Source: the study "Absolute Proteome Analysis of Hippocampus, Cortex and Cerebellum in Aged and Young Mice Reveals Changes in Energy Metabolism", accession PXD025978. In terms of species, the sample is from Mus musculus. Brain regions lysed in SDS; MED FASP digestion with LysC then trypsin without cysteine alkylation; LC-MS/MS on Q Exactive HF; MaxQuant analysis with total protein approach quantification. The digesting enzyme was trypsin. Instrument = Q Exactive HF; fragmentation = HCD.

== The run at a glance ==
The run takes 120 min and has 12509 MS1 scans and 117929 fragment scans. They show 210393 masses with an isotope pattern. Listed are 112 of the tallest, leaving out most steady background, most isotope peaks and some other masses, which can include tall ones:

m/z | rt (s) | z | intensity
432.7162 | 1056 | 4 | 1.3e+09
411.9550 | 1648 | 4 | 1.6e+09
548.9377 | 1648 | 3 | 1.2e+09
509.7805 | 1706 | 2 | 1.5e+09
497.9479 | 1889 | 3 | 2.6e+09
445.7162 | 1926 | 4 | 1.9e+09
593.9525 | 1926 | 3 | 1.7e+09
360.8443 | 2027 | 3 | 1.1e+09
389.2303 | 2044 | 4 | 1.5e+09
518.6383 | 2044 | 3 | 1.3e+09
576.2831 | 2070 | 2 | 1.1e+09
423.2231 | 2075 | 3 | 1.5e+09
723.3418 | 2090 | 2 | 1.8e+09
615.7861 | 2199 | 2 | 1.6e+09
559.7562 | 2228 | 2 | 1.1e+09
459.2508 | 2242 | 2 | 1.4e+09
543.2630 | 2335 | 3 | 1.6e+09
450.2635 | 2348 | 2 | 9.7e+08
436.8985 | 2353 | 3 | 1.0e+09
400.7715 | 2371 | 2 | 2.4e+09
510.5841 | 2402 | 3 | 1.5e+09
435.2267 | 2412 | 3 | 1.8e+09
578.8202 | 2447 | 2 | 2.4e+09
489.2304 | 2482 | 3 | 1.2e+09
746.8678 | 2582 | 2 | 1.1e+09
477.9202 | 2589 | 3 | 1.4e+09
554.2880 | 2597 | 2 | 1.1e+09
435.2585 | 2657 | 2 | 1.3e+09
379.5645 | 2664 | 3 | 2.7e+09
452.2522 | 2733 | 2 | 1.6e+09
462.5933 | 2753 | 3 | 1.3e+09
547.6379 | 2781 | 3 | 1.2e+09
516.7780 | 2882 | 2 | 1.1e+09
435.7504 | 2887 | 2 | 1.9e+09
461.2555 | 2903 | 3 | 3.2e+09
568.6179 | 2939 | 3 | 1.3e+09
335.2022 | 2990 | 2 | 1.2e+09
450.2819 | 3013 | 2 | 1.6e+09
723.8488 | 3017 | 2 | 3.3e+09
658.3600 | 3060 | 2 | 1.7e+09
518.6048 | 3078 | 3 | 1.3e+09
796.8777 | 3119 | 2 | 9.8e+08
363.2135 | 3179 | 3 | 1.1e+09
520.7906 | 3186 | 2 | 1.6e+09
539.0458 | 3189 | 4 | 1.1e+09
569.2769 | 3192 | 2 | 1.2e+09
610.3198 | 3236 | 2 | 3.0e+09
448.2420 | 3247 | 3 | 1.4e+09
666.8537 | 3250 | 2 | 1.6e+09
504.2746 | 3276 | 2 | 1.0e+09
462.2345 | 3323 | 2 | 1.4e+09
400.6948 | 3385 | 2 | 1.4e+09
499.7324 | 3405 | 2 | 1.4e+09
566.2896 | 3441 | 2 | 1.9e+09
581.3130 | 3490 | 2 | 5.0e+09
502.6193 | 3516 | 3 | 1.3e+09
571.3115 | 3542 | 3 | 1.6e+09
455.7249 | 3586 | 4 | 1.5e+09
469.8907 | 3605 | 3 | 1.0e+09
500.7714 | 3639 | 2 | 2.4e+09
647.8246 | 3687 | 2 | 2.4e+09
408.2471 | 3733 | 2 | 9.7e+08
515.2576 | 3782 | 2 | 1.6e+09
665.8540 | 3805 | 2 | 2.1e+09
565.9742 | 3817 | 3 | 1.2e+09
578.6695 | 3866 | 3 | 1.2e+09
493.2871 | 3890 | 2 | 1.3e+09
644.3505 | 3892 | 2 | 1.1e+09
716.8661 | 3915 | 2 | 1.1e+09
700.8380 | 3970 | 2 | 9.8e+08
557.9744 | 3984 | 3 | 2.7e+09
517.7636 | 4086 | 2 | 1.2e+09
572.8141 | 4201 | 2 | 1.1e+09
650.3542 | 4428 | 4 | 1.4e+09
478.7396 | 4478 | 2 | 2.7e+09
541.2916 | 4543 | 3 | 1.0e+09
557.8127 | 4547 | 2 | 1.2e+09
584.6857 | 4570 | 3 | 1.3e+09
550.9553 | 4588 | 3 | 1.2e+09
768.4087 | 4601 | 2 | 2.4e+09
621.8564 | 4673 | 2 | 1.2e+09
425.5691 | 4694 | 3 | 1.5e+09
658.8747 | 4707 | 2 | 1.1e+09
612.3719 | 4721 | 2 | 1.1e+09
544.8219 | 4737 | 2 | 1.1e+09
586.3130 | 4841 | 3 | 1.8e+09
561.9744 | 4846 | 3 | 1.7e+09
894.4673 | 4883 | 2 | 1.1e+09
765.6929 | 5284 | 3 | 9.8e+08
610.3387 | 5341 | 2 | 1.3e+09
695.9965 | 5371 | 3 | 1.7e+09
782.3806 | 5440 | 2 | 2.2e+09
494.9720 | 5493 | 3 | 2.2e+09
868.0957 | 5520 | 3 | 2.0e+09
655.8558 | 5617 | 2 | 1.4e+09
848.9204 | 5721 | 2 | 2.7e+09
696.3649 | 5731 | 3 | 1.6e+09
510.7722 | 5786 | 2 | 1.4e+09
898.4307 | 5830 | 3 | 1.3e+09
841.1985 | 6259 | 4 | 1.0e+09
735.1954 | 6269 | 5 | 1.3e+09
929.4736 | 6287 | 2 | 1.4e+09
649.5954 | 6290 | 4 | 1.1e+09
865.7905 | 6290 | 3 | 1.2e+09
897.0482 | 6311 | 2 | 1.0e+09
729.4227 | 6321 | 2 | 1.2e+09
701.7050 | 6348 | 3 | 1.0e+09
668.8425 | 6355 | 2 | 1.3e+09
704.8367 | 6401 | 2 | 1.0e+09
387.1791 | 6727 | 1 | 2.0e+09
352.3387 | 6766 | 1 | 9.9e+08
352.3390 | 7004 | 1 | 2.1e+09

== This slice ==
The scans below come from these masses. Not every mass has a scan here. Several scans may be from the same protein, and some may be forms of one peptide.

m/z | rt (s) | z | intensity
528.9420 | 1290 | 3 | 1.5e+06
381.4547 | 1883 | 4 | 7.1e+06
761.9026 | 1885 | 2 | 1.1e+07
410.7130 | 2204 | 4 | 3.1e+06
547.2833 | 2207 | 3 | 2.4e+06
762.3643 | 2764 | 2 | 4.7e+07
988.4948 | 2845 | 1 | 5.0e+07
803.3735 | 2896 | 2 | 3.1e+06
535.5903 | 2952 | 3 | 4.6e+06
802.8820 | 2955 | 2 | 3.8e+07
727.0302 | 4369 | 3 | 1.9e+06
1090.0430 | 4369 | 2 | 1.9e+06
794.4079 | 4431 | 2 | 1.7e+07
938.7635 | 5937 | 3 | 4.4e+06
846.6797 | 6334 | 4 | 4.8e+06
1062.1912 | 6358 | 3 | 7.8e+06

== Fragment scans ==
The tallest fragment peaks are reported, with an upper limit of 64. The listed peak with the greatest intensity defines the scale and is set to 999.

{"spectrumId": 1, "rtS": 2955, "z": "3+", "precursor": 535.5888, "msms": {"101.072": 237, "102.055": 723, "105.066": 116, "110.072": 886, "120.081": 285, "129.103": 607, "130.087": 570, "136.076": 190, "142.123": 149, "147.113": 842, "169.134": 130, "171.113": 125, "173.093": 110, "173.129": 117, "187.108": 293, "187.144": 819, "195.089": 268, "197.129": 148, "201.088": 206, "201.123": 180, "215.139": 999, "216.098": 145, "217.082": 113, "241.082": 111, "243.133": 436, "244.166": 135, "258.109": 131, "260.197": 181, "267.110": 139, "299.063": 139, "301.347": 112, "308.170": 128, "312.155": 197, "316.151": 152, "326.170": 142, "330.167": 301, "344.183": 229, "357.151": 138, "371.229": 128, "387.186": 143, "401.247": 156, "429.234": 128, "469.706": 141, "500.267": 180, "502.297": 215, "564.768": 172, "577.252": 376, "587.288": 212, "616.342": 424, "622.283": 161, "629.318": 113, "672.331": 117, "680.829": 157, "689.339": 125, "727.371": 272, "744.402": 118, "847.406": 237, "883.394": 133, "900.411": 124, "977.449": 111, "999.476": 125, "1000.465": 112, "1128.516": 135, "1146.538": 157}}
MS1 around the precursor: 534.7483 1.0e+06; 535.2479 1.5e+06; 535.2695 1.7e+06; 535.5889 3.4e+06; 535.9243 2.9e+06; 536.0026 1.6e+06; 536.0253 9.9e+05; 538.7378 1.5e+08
Best candidate: LTDVAEECQNNQLK
Confidence: 99%
Other candidates: none close
Source protein: 1-phosphatidylinositol 4,5-bisphosphate phosphodiesterase beta-1 (Plcb1, Q9Z1B3)
Fragment assignments:
101.072: imm(Q)
102.055: imm(E)
129.103: y1-H2O
130.087: y1-NH3
147.113: y1
187.144: a2
197.129: b2-H2O
215.139: b2
260.197: y2
312.155: b3-H2O
316.151: int. TDV
330.167: b3
357.151: int. QNN
371.229: y3-NH3
387.186: int. TDVA
429.234: b4
500.267: b5
502.297: y4
616.342: y5
629.318: b6
727.371: y6-NH3
744.402: y6
847.406: y7

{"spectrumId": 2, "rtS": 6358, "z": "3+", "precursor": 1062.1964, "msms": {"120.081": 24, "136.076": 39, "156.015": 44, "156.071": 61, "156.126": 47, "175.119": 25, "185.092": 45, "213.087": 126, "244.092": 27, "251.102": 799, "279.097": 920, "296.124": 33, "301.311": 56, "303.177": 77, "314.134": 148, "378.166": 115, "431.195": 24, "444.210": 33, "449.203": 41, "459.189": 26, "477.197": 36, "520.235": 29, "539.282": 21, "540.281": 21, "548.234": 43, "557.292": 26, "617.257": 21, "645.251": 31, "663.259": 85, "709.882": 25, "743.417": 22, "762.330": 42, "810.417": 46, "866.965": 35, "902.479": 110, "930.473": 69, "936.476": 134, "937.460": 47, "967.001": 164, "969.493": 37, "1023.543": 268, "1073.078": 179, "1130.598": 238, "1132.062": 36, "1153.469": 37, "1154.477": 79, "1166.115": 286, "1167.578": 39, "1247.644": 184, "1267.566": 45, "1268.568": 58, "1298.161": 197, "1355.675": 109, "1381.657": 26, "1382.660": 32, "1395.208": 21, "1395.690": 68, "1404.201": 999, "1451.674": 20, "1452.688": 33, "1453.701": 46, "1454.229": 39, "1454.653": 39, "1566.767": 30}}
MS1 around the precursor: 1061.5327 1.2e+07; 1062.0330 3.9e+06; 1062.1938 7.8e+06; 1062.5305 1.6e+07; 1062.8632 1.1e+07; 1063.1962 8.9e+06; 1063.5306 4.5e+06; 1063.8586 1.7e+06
Best candidate: DYVPDTYADVIEALSNPIRYVNLMEQR
Confidence: 99%
Other candidates: none close
Source protein: 1-phosphatidylinositol 4,5-bisphosphate phosphodiesterase beta-1 (Plcb1, Q9Z1B3)
Fragment assignments:
136.076: imm(Y)
175.119: y1
185.092: int. PD-CO
213.087: int. PD
251.102: a2
279.097: b2
296.124: int. PDT-H2O
303.177: y2
314.134: int. PDT
378.166: b3
449.203: int. YADV
477.197: int. PDTY
548.234: int. PDTYA
663.259: int. PDTYAD
709.882: y11(2+)
743.417: int. PIRYVN
810.417: y13(2+)
866.965: y14(2+)
902.479: y15(2+)
936.476: y24(3+)
967.001: y16(2+)
969.493: y25(3+)
1023.543: y17(2+)
1073.078: y18(2+)
1130.598: y19(2+)
1166.115: y20(2+)
1247.644: y21(2+)
1298.161: y22(2+)
1355.675: y23(2+)
1395.208: y24-H2O(2+)
1395.690: y24-NH3(2+)
1404.201: y24(2+)

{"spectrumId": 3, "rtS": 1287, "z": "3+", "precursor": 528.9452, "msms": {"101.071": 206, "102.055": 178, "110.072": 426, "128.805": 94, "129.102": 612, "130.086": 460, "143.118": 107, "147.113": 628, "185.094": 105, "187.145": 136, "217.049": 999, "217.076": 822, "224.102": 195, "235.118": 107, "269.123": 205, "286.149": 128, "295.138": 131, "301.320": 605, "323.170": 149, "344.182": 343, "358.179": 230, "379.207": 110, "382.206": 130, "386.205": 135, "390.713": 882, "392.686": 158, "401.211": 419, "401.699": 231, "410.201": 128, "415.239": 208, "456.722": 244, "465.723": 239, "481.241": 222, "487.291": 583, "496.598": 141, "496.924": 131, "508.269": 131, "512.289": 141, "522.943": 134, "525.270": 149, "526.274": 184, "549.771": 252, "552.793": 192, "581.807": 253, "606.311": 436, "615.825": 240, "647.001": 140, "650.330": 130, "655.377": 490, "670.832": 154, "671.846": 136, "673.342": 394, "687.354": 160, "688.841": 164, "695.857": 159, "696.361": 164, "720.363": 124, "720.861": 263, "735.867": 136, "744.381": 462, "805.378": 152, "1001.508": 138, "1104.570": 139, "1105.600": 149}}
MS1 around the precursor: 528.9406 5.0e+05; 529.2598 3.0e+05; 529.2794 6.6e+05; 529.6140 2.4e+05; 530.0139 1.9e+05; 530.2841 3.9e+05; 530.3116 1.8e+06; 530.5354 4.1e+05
Best candidate: PPSQAPHSQPAPGSVK
Confidence: 90%
Other candidates: none close
Source protein: 1-phosphatidylinositol 4,5-bisphosphate phosphodiesterase beta-1 (Plcb1, Q9Z1B3)
Fragment assignments:
101.071: imm(Q)
110.072: imm(H)
129.102: y1-H2O
130.086: y1-NH3
147.113: y1
323.170: int. PAPG
358.179: b7(2+)
382.206: a4
392.686: b8-H2O(2+)
401.699: b8(2+)
410.201: b4
456.722: b9-H2O(2+)
465.723: b9(2+)
481.241: b5
487.291: y5
522.943: p-H2O(3+)
549.771: b11(2+)
552.793: y11(2+)
655.377: y7
687.354: y14-NH3(2+)
695.857: y14(2+)
696.361: y14(2+) M+1
735.867: y15-NH3(2+)
744.381: y15(2+)
1104.570: y11

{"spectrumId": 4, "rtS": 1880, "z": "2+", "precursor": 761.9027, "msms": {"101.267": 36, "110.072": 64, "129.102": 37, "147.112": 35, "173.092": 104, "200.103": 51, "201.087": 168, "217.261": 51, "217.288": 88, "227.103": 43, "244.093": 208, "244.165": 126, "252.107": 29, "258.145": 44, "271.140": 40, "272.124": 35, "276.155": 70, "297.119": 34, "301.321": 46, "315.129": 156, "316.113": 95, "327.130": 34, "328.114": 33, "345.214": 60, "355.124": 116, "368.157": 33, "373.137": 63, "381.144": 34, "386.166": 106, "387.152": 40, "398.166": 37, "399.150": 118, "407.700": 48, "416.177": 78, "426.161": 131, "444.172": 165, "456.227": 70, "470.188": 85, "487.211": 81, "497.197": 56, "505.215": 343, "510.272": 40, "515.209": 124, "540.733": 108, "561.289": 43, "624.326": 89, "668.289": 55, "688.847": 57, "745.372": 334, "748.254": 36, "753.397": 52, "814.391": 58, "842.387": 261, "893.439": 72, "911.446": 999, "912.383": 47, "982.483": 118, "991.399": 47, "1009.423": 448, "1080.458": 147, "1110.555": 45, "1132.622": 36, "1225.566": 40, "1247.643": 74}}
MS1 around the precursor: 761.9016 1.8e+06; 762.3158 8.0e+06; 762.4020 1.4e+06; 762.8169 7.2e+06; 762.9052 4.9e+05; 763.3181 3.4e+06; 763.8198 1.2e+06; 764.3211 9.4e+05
Best candidate: HNEIRQQILDEK
Confidence: 65%
Other candidates: none close
Source protein: 1-phosphatidylinositol 4,5-bisphosphate phosphodiesterase beta-1 (Plcb1, Q9Z1B3), if the peptide is right
Fragment assignments:
110.072: imm(H)
129.102: y1-H2O
147.112: y1
252.107: b2
258.145: y2-H2O
276.155: y2
510.272: b8(2+)
624.326: b10(2+)
688.847: b11(2+)
1132.622: b9
1247.643: b10

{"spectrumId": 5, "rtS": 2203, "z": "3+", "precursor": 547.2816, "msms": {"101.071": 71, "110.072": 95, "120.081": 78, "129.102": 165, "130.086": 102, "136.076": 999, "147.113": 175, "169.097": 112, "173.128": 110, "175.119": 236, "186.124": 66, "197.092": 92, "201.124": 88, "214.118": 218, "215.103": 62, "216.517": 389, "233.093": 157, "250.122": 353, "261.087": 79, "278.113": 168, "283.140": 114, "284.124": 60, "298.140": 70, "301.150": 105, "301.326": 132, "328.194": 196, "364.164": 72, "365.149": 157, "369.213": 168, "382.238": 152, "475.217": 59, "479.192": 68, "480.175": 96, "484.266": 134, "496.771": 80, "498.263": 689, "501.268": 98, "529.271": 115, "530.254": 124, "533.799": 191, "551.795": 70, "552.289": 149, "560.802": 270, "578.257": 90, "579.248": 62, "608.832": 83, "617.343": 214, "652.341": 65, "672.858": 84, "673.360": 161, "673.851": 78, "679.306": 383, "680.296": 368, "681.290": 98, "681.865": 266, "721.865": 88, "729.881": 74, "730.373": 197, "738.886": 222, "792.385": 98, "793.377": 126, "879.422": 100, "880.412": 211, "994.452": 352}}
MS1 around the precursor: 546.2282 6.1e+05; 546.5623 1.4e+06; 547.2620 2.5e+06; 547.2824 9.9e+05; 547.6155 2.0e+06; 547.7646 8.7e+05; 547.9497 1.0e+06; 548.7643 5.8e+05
Best candidate: YNEIQNDYLRRR
Confidence: 99%
Other candidates: none close
Source protein: 1-phosphatidylinositol 4,5-bisphosphate phosphodiesterase beta-1 (Plcb1, Q9Z1B3)
Fragment assignments:
101.071: imm(Q)
136.076: imm(Y)
175.119: y1
250.122: a2
261.087: b2-NH3
278.113: b2
382.238: y5(2+)
496.771: y7(2+)
551.795: y8-H2O(2+)
552.289: y8-NH3(2+)
560.802: y8(2+)
608.832: y9-NH3(2+)
617.343: y9(2+)
672.858: y10-H2O(2+)
681.865: y10(2+)
729.881: y11-H2O(2+)
730.373: y11-NH3(2+)
738.886: y11(2+)

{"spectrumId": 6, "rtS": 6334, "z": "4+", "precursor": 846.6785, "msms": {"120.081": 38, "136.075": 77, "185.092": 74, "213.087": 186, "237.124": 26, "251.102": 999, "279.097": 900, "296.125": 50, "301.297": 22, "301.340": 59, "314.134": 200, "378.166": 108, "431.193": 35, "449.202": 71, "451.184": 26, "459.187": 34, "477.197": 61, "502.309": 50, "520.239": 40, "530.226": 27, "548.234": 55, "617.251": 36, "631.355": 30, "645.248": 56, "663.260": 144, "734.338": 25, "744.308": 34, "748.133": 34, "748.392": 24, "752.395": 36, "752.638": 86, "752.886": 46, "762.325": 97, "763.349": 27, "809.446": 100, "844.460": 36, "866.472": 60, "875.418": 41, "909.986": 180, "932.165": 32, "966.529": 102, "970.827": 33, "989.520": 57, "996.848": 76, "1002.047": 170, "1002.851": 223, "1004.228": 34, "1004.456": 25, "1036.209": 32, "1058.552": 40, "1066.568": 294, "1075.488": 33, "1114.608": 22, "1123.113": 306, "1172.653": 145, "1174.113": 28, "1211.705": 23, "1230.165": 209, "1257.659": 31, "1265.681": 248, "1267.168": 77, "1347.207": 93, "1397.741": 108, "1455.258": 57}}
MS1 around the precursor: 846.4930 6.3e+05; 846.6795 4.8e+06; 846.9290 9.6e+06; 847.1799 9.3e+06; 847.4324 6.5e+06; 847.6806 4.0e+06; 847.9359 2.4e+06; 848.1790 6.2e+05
Compared with scan 2, the neutral mass is about 199.12 Da heavier. The peaks in common include that scan's b2 and b3. Shifted by that mass, divided by the ion's charge: scan 2's y11(2+) to 809.446 (y13(2+) here), y13(2+) to 909.986 (y15(2+) here), y14(2+) to 966.529 (y16(2+) here), y15(2+) to 1002.047 (y17(2+) here), y16(2+) to 1066.568 (y18(2+) here).
Best candidate: DYVPDTYADVIEALSNPIRYVNLMEQRAK
Confidence: 99%
Other candidates: none close
Source protein: 1-phosphatidylinositol 4,5-bisphosphate phosphodiesterase beta-1 (Plcb1, Q9Z1B3)
Fragment assignments:
136.075: imm(Y)
185.092: int. PD-CO
213.087: int. PD
251.102: a2
279.097: b2
296.125: int. PDT-H2O
314.134: int. PDT
378.166: b3
449.202: int. YADV
451.184: int. DTYA
477.197: int. PDTY
502.309: y4
548.234: int. PDTYA
631.355: y5
663.260: int. PDTYAD
752.395: y26(4+)
809.446: y13(2+)
866.472: y14(2+)
909.986: y15(2+)
932.165: y24(3+)
966.529: y16(2+)
989.520: y8
1002.047: y17(2+)
1002.851: y26(3+)
1066.568: y18(2+)
1114.608: y19-NH3(2+)
1123.113: y19(2+)
1172.653: y20(2+)
1230.165: y21(2+)
1265.681: y22(2+)
1347.207: y23(2+)
1397.741: y24(2+)
1455.258: y25(2+)

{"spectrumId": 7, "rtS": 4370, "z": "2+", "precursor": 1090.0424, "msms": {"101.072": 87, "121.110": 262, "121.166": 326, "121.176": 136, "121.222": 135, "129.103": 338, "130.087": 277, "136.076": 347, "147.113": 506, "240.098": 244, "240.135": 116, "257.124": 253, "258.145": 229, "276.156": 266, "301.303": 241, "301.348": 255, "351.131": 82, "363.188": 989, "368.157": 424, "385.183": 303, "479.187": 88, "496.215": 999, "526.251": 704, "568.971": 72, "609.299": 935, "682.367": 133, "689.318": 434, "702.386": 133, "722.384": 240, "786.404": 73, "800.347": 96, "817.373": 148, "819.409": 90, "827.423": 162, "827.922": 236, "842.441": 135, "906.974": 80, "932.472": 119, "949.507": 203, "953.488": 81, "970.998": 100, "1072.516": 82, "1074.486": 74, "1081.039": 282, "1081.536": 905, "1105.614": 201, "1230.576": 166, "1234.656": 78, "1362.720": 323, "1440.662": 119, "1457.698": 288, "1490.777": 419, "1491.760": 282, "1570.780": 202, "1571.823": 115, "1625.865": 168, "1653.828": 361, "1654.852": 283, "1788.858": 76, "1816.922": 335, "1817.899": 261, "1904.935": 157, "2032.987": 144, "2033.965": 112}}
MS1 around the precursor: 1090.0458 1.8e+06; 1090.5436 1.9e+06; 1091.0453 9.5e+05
Best candidate: [Gln->pyro-Glu]-QQQQLLNLRQEQYYSEK
Confidence: 99%
Other candidates: none close
Source protein: 1-phosphatidylinositol 4,5-bisphosphate phosphodiesterase beta-1 (Plcb1, Q9Z1B3)
Fragment assignments:
101.072: imm(Q)
129.103: y1-H2O
130.087: y1-NH3
136.076: imm(Y)
147.113: y1
240.098: b2
257.124: int. QQ
258.145: y2-H2O
276.156: y2
351.131: b3-NH3
363.188: y3
368.157: b3
385.183: int. QQQ
479.187: b4-NH3
496.215: b4
526.251: y4
609.299: b5
689.318: y5
722.384: b6
800.347: y6-NH3
817.373: y6
819.409: b7-NH3
827.423: b13(2+)
827.922: b13(2+) M+1
842.441: y13(2+)
949.507: b8
1074.486: y8
1081.039: p-H2O(2+)
1081.536: p-NH3(2+)
1105.614: b9
1230.576: y9
1362.720: b11
1440.662: y11-NH3
1457.698: y11
1490.777: b12
1570.780: y12
1653.828: b13
2032.987: b16

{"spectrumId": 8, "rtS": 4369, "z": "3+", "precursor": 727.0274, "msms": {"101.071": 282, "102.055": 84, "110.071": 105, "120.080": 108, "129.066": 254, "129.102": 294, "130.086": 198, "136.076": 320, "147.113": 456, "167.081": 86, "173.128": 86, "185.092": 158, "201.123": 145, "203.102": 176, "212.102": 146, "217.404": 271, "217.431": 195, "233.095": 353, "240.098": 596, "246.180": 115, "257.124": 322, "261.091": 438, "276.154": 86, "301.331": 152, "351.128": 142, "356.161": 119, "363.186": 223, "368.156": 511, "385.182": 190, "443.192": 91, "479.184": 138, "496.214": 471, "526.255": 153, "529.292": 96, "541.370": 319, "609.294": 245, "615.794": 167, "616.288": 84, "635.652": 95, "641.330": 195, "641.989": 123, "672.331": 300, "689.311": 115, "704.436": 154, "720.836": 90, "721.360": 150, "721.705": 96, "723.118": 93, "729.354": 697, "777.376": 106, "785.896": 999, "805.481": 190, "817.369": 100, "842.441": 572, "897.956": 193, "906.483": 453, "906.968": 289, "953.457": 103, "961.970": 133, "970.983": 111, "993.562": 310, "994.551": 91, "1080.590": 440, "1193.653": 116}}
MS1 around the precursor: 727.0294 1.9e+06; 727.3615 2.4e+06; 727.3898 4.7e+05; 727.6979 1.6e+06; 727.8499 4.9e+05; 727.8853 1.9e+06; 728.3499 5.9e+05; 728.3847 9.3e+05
Same neutral mass as scan 7, at another charge and at about the same time. Recurring here: that scan's b5, y1, y2, y3, y4, y5, y6 and y13(2+).
Best candidate: [Gln->pyro-Glu]-QQQQLLNLRQEQYYSEK
Confidence: 99%
Other candidates: none close
Source protein: 1-phosphatidylinositol 4,5-bisphosphate phosphodiesterase beta-1 (Plcb1, Q9Z1B3)
Fragment assignments:
101.071: imm(Q)
102.055: imm(E)
129.102: y1-H2O
130.086: y1-NH3
136.076: imm(Y)
147.113: y1
212.102: a2
240.098: b2
257.124: int. QQ
276.154: y2
351.128: b3-NH3
363.186: y3
368.156: b3
385.182: int. QQQ
479.184: b4-NH3
496.214: b4
526.255: y4
609.294: b5
615.794: y9(2+)
672.331: y10(2+)
689.311: y5
720.836: y11-NH3(2+)
721.360: p-NH3(3+)
729.354: y11(2+)
777.376: y12-NH3(2+)
785.896: y12(2+)
817.369: y6
842.441: y13(2+)
897.956: y14-NH3(2+)
961.970: y15-NH3(2+)
Probable second peptide in the scan: EMLSSTTYPVVVK/2 at m/z 727.38, with y2 246.180, b2 261.091, y5 541.370, y6 704.436, y7 805.481, y9 993.562, y10 1080.590

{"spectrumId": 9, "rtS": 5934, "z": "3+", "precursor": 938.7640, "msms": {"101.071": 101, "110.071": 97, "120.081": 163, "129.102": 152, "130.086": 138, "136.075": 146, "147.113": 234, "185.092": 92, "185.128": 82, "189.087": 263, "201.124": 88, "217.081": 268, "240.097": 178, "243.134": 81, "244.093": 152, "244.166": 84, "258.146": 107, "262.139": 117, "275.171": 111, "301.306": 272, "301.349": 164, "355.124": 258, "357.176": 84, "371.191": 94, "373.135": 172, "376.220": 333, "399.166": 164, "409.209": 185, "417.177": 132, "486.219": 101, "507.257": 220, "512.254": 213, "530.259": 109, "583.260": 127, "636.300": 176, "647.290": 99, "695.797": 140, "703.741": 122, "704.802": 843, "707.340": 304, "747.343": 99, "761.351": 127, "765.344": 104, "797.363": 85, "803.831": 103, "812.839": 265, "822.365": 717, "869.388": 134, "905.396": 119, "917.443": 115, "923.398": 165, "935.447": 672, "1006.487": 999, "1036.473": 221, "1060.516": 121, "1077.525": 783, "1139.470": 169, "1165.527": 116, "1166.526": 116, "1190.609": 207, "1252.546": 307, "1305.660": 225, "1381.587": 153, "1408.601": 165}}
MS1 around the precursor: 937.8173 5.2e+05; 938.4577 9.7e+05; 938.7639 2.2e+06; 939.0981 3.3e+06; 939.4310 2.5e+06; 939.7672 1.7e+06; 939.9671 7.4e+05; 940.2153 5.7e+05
Best candidate: SEPSSPDHGSSAIEQDLAALDAEMTQK
Confidence: 99%
Other candidates: none close
Source protein: 1-phosphatidylinositol 4,5-bisphosphate phosphodiesterase beta-1 (Plcb1, Q9Z1B3)
Fragment assignments:
101.071: imm(Q)
110.071: imm(H)
129.102: y1-H2O
130.086: y1-NH3
147.113: y1
185.092: int. PS
185.128: int. AI
189.087: a2
217.081: b2
243.134: int. IE
244.093: int. QD
258.146: y2-NH3
275.171: y2
355.124: int. EQD-H2O
357.176: int. QDL
371.191: int. IEQ
373.135: int. EQD
376.220: y3
486.219: int. IEQD
507.257: y4
530.259: y10-H2O(2+)
636.300: y5
707.340: y6
803.831: b16-H2O(2+)
812.839: b16(2+)
822.365: y7
869.388: b17(2+)
917.443: y17(2+)
935.447: y8
1006.487: y9
1077.525: y10
1139.470: b12
1190.609: y11
1252.546: b13
1381.587: b14

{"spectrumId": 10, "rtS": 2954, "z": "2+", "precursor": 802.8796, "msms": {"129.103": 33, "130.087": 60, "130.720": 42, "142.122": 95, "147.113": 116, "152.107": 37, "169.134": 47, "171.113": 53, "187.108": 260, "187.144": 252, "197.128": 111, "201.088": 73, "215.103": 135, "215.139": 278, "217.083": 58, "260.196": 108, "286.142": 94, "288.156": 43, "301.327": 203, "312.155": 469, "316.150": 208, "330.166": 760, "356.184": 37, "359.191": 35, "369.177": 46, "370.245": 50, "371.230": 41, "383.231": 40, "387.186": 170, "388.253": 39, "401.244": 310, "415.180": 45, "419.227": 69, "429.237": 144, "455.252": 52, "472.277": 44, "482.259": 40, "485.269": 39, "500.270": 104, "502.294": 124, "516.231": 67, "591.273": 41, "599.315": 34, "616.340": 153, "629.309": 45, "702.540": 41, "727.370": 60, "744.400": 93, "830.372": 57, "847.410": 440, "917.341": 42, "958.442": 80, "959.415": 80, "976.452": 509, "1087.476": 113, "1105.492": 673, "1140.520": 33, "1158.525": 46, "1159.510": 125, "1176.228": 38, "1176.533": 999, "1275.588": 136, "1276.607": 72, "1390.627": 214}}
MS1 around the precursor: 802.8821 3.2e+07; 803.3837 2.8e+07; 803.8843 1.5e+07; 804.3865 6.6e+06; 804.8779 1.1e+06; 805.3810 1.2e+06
The same neutral mass as scan 1, in a different charge state and at about the same time. Recurring here: scan 1's b5, b6, y1, y2, y4, y5, y6 and y7.
Best candidate: LTDVAEECQNNQLK
Confidence: 99%
Other candidates: none close
Source protein: 1-phosphatidylinositol 4,5-bisphosphate phosphodiesterase beta-1 (Plcb1, Q9Z1B3)
Fragment assignments:
129.103: y1-H2O
130.087: y1-NH3
147.113: y1
171.113: int. VA
187.108: int. DV-CO
187.144: a2
197.128: b2-H2O
201.088: int. AE
215.103: int. DV
215.139: b2
217.083: int. TD
260.196: y2
286.142: int. DVA
312.155: b3-H2O
316.150: int. TDV
330.166: b3
370.245: y3-H2O
371.230: y3-NH3
387.186: int. TDVA
388.253: y3
415.180: int. DVAE
429.237: b4
472.277: a5
482.259: b5-H2O
485.269: y4-NH3
500.270: b5
502.294: y4
599.315: y5-NH3
616.340: y5
629.309: b6
727.370: y6-NH3
744.400: y6
847.410: y7
958.442: y8-H2O
959.415: y8-NH3
976.452: y8
1087.476: y9-H2O
1105.492: y9
1158.525: y10-H2O
1159.510: y10-NH3
1176.533: y10
1275.588: y11
1390.627: y12

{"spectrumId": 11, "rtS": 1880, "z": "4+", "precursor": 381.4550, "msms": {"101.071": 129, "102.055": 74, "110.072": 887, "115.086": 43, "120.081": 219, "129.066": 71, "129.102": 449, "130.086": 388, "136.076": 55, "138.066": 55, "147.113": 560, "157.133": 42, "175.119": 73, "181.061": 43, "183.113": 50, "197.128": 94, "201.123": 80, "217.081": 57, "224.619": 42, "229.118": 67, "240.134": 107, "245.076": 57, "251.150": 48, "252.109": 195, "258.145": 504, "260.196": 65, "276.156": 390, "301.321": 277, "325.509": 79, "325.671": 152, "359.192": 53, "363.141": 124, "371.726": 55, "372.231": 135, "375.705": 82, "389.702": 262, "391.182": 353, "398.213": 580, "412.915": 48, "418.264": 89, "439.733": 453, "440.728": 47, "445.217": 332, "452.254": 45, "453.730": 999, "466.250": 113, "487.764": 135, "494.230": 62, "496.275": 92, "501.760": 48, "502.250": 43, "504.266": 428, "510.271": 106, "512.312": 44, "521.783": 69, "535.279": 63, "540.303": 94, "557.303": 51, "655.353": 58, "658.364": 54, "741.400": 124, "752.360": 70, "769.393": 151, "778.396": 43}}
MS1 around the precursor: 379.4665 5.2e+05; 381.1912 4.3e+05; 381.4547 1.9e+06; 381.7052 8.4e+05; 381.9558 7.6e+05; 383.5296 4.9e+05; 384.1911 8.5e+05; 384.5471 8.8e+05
Best candidate: HNEIRQQILDEK
Confidence: 99%
Other candidates: none close
Source protein: 1-phosphatidylinositol 4,5-bisphosphate phosphodiesterase beta-1 (Plcb1, Q9Z1B3)
Fragment assignments:
101.071: imm(Q)
102.055: imm(E)
110.072: imm(H)
129.102: y1-H2O
130.086: y1-NH3
147.113: y1
201.123: int. LD-CO
217.081: int. DE-CO
229.118: int. LD
245.076: int. DE
252.109: b2
258.145: y2-H2O
276.156: y2
325.671: b5(2+)
363.141: b3-H2O
389.702: b6(2+)
391.182: y3
445.217: b7-NH3(2+)
453.730: b7(2+)
501.760: b8-NH3(2+)
504.266: y4
510.271: b8(2+)
778.396: b6

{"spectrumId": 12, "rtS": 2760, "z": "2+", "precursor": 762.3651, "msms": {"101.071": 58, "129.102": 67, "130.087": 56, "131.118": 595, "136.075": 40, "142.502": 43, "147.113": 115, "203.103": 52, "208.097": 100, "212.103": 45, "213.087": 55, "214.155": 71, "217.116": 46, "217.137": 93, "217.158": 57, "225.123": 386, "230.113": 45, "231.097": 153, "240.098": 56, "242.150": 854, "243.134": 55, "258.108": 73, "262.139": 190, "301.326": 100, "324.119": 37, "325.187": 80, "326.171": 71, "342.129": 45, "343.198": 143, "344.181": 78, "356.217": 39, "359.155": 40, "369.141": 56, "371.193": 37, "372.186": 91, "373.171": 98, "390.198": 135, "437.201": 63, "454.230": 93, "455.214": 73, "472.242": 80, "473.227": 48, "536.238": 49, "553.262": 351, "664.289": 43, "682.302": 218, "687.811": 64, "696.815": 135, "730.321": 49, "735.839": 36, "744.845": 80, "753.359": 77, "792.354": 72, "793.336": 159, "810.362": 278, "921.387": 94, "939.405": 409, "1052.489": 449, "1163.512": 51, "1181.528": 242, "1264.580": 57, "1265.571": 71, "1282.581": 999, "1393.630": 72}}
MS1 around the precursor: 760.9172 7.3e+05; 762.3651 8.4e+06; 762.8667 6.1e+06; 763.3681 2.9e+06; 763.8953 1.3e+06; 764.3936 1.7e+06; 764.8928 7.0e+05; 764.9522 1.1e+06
Best candidate: LQTELEQEYQDK
Confidence: 99%
Other candidates: none close
Source protein: 1-phosphatidylinositol 4,5-bisphosphate phosphodiesterase beta-1 (Plcb1, Q9Z1B3)
Fragment assignments:
101.071: imm(Q)
129.102: y1-H2O
130.087: y1-NH3
136.075: imm(Y)
147.113: y1
203.103: int. TE-CO
212.103: int. QT-H2O
213.087: int. TE-H2O
214.155: a2
225.123: b2-NH3
230.113: int. QT
231.097: int. TE
240.098: int. EQ-H2O
242.150: b2
243.134: int. EL
258.108: int. EQ
262.139: y2
325.187: b3-H2O
326.171: b3-NH3
343.198: b3
344.181: int. TEL
359.155: int. QTE
371.193: int. LEQ
372.186: y3-H2O
373.171: y3-NH3
390.198: y3
454.230: b4-H2O
455.214: b4-NH3
472.242: b4
473.227: int. TELE
536.238: y4-NH3
553.262: y4
664.289: y5-H2O
682.302: y5
696.815: y11-H2O(2+)
753.359: p-H2O(2+)
792.354: y6-H2O
793.336: y6-NH3
810.362: y6
921.387: y7-H2O
939.405: y7
1052.489: y8
1163.512: y9-H2O
1181.528: y9
1264.580: y10-H2O
1282.581: y10

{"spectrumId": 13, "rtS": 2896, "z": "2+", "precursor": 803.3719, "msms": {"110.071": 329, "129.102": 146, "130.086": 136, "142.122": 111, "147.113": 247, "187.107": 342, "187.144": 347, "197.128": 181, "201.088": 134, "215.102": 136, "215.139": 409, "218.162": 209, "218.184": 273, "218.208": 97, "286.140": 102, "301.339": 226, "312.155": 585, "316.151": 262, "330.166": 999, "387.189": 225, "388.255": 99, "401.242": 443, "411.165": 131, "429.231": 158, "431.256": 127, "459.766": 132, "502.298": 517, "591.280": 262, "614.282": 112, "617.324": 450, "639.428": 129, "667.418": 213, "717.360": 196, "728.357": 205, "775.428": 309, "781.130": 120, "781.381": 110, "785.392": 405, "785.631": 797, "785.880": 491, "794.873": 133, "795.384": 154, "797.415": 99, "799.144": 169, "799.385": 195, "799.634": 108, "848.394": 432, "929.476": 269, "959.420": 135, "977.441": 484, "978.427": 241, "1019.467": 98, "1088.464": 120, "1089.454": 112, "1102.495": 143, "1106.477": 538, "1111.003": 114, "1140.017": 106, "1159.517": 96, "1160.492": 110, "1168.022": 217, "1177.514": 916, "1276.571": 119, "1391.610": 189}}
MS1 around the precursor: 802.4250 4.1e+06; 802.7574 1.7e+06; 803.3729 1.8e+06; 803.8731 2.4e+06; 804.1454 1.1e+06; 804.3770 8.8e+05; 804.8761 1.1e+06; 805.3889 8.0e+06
Relative to scan 10, this peptide measures about 0.98 Da heavier. Shared peaks include scan 10's b2, b3, b4, y1, y3 and y4. Shifted by that mass: scan 10's y5 to 617.324, y7 to 848.394, y8 to 977.441, y9 to 1106.477, y10 to 1177.514.
Best candidate: LTDVAEECQN[Deamidated]NQLK
Confidence: 95%
Other candidates: none close
Source protein: 1-phosphatidylinositol 4,5-bisphosphate phosphodiesterase beta-1 (Plcb1, Q9Z1B3)
Fragment assignments:
129.102: y1-H2O
130.086: y1-NH3
147.113: y1
187.107: int. DV-CO
187.144: a2
197.128: b2-H2O
201.088: int. AE
215.102: int. DV
215.139: b2
286.140: int. DVA
312.155: b3-H2O
316.151: int. TDV
330.166: b3
387.189: int. TDVA
388.255: y3
429.231: b4
502.298: y4
617.324: y5
728.357: y6-NH3
848.394: y7
959.420: y8-H2O
977.441: y8
1088.464: y9-H2O
1089.454: y9-NH3
1106.477: y9
1160.492: y10-NH3
1177.514: y10
1276.571: y11
1391.610: y12

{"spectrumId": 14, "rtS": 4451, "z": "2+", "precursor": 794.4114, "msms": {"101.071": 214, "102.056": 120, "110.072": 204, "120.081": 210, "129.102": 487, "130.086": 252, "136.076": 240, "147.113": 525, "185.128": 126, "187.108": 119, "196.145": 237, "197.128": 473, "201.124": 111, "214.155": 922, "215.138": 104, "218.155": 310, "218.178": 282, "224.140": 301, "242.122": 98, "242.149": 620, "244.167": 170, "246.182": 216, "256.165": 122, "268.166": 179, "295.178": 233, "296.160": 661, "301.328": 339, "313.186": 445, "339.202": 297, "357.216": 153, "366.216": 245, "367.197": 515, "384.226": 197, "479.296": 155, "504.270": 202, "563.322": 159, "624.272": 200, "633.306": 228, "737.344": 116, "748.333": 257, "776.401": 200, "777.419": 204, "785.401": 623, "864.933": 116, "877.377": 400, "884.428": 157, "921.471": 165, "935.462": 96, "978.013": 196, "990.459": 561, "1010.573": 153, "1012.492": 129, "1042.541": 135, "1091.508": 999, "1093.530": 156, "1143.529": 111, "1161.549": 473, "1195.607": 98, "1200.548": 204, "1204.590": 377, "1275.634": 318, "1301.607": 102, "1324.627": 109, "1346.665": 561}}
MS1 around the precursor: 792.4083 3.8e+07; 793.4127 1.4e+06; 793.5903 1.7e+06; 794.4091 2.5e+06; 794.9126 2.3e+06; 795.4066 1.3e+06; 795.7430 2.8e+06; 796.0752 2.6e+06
Best candidate: QLAALTLEDEEEVK
Confidence: 99%
Other candidates: none close
Source protein: 1-phosphatidylinositol 4,5-bisphosphate phosphodiesterase beta-1 (Plcb1, Q9Z1B3)
Fragment assignments:
101.071: a1
102.056: imm(E)
129.102: y1-H2O
130.086: y1-NH3
147.113: y1
185.128: int. LA
197.128: int. LT-H2O
214.155: a2
215.138: int. LT
224.140: b2-H2O
242.149: b2
246.182: y2
256.165: int. LAA
295.178: b3-H2O
296.160: b3-NH3
313.186: b3
357.216: y3-H2O
366.216: b4-H2O
367.197: b4-NH3
384.226: b4
479.296: b5-H2O
504.270: y4
633.306: y5
748.333: y6
785.401: p-H2O(2+)
877.377: y7
990.459: y8
1091.508: y9
1204.590: y10
1275.634: y11
1324.627: b12-H2O
1346.665: y12

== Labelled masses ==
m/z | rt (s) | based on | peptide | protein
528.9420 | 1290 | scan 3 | PPSQAPHSQPAPGSVK | Plcb1
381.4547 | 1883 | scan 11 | HNEIRQQILDEK | Plcb1
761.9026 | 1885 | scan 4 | HNEIRQQILDEK (uncertain) | Plcb1, if the peptide is right
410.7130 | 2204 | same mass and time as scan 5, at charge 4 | YNEIQNDYLRRR | Plcb1
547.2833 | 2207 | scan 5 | YNEIQNDYLRRR | Plcb1
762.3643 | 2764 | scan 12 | LQTELEQEYQDK | Plcb1
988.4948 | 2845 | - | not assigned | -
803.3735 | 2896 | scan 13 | LTDVAEECQN[Deamidated]NQLK | Plcb1
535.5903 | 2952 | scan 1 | LTDVAEECQNNQLK | Plcb1
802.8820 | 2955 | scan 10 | LTDVAEECQNNQLK | Plcb1
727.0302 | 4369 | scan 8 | [Gln->pyro-Glu]-QQQQLLNLRQEQYYSEK | Plcb1
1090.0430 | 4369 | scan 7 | [Gln->pyro-Glu]-QQQQLLNLRQEQYYSEK | Plcb1
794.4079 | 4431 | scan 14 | QLAALTLEDEEEVK | Plcb1
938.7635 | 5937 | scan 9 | SEPSSPDHGSSAIEQDLAALDAEMTQK | Plcb1
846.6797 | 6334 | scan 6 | DYVPDTYADVIEALSNPIRYVNLMEQRAK | Plcb1
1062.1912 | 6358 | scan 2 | DYVPDTYADVIEALSNPIRYVNLMEQR | Plcb1

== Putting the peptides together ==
- Scans 1, 2, 3, 5, 6, 7, 8, 9, 10, 11, 12, 13 and 14: 10 peptides of 1-phosphatidylinositol 4,5-bisphosphate phosphodiesterase beta-1 (Plcb1, Q9Z1B3). These scans cover residues 797-839, 874-889, 952-963, 978-1004, 1012-1028, 1042-1055, 1128-1139 and 1142-1153 of its 1216 residues. Scan 4 may belong here too.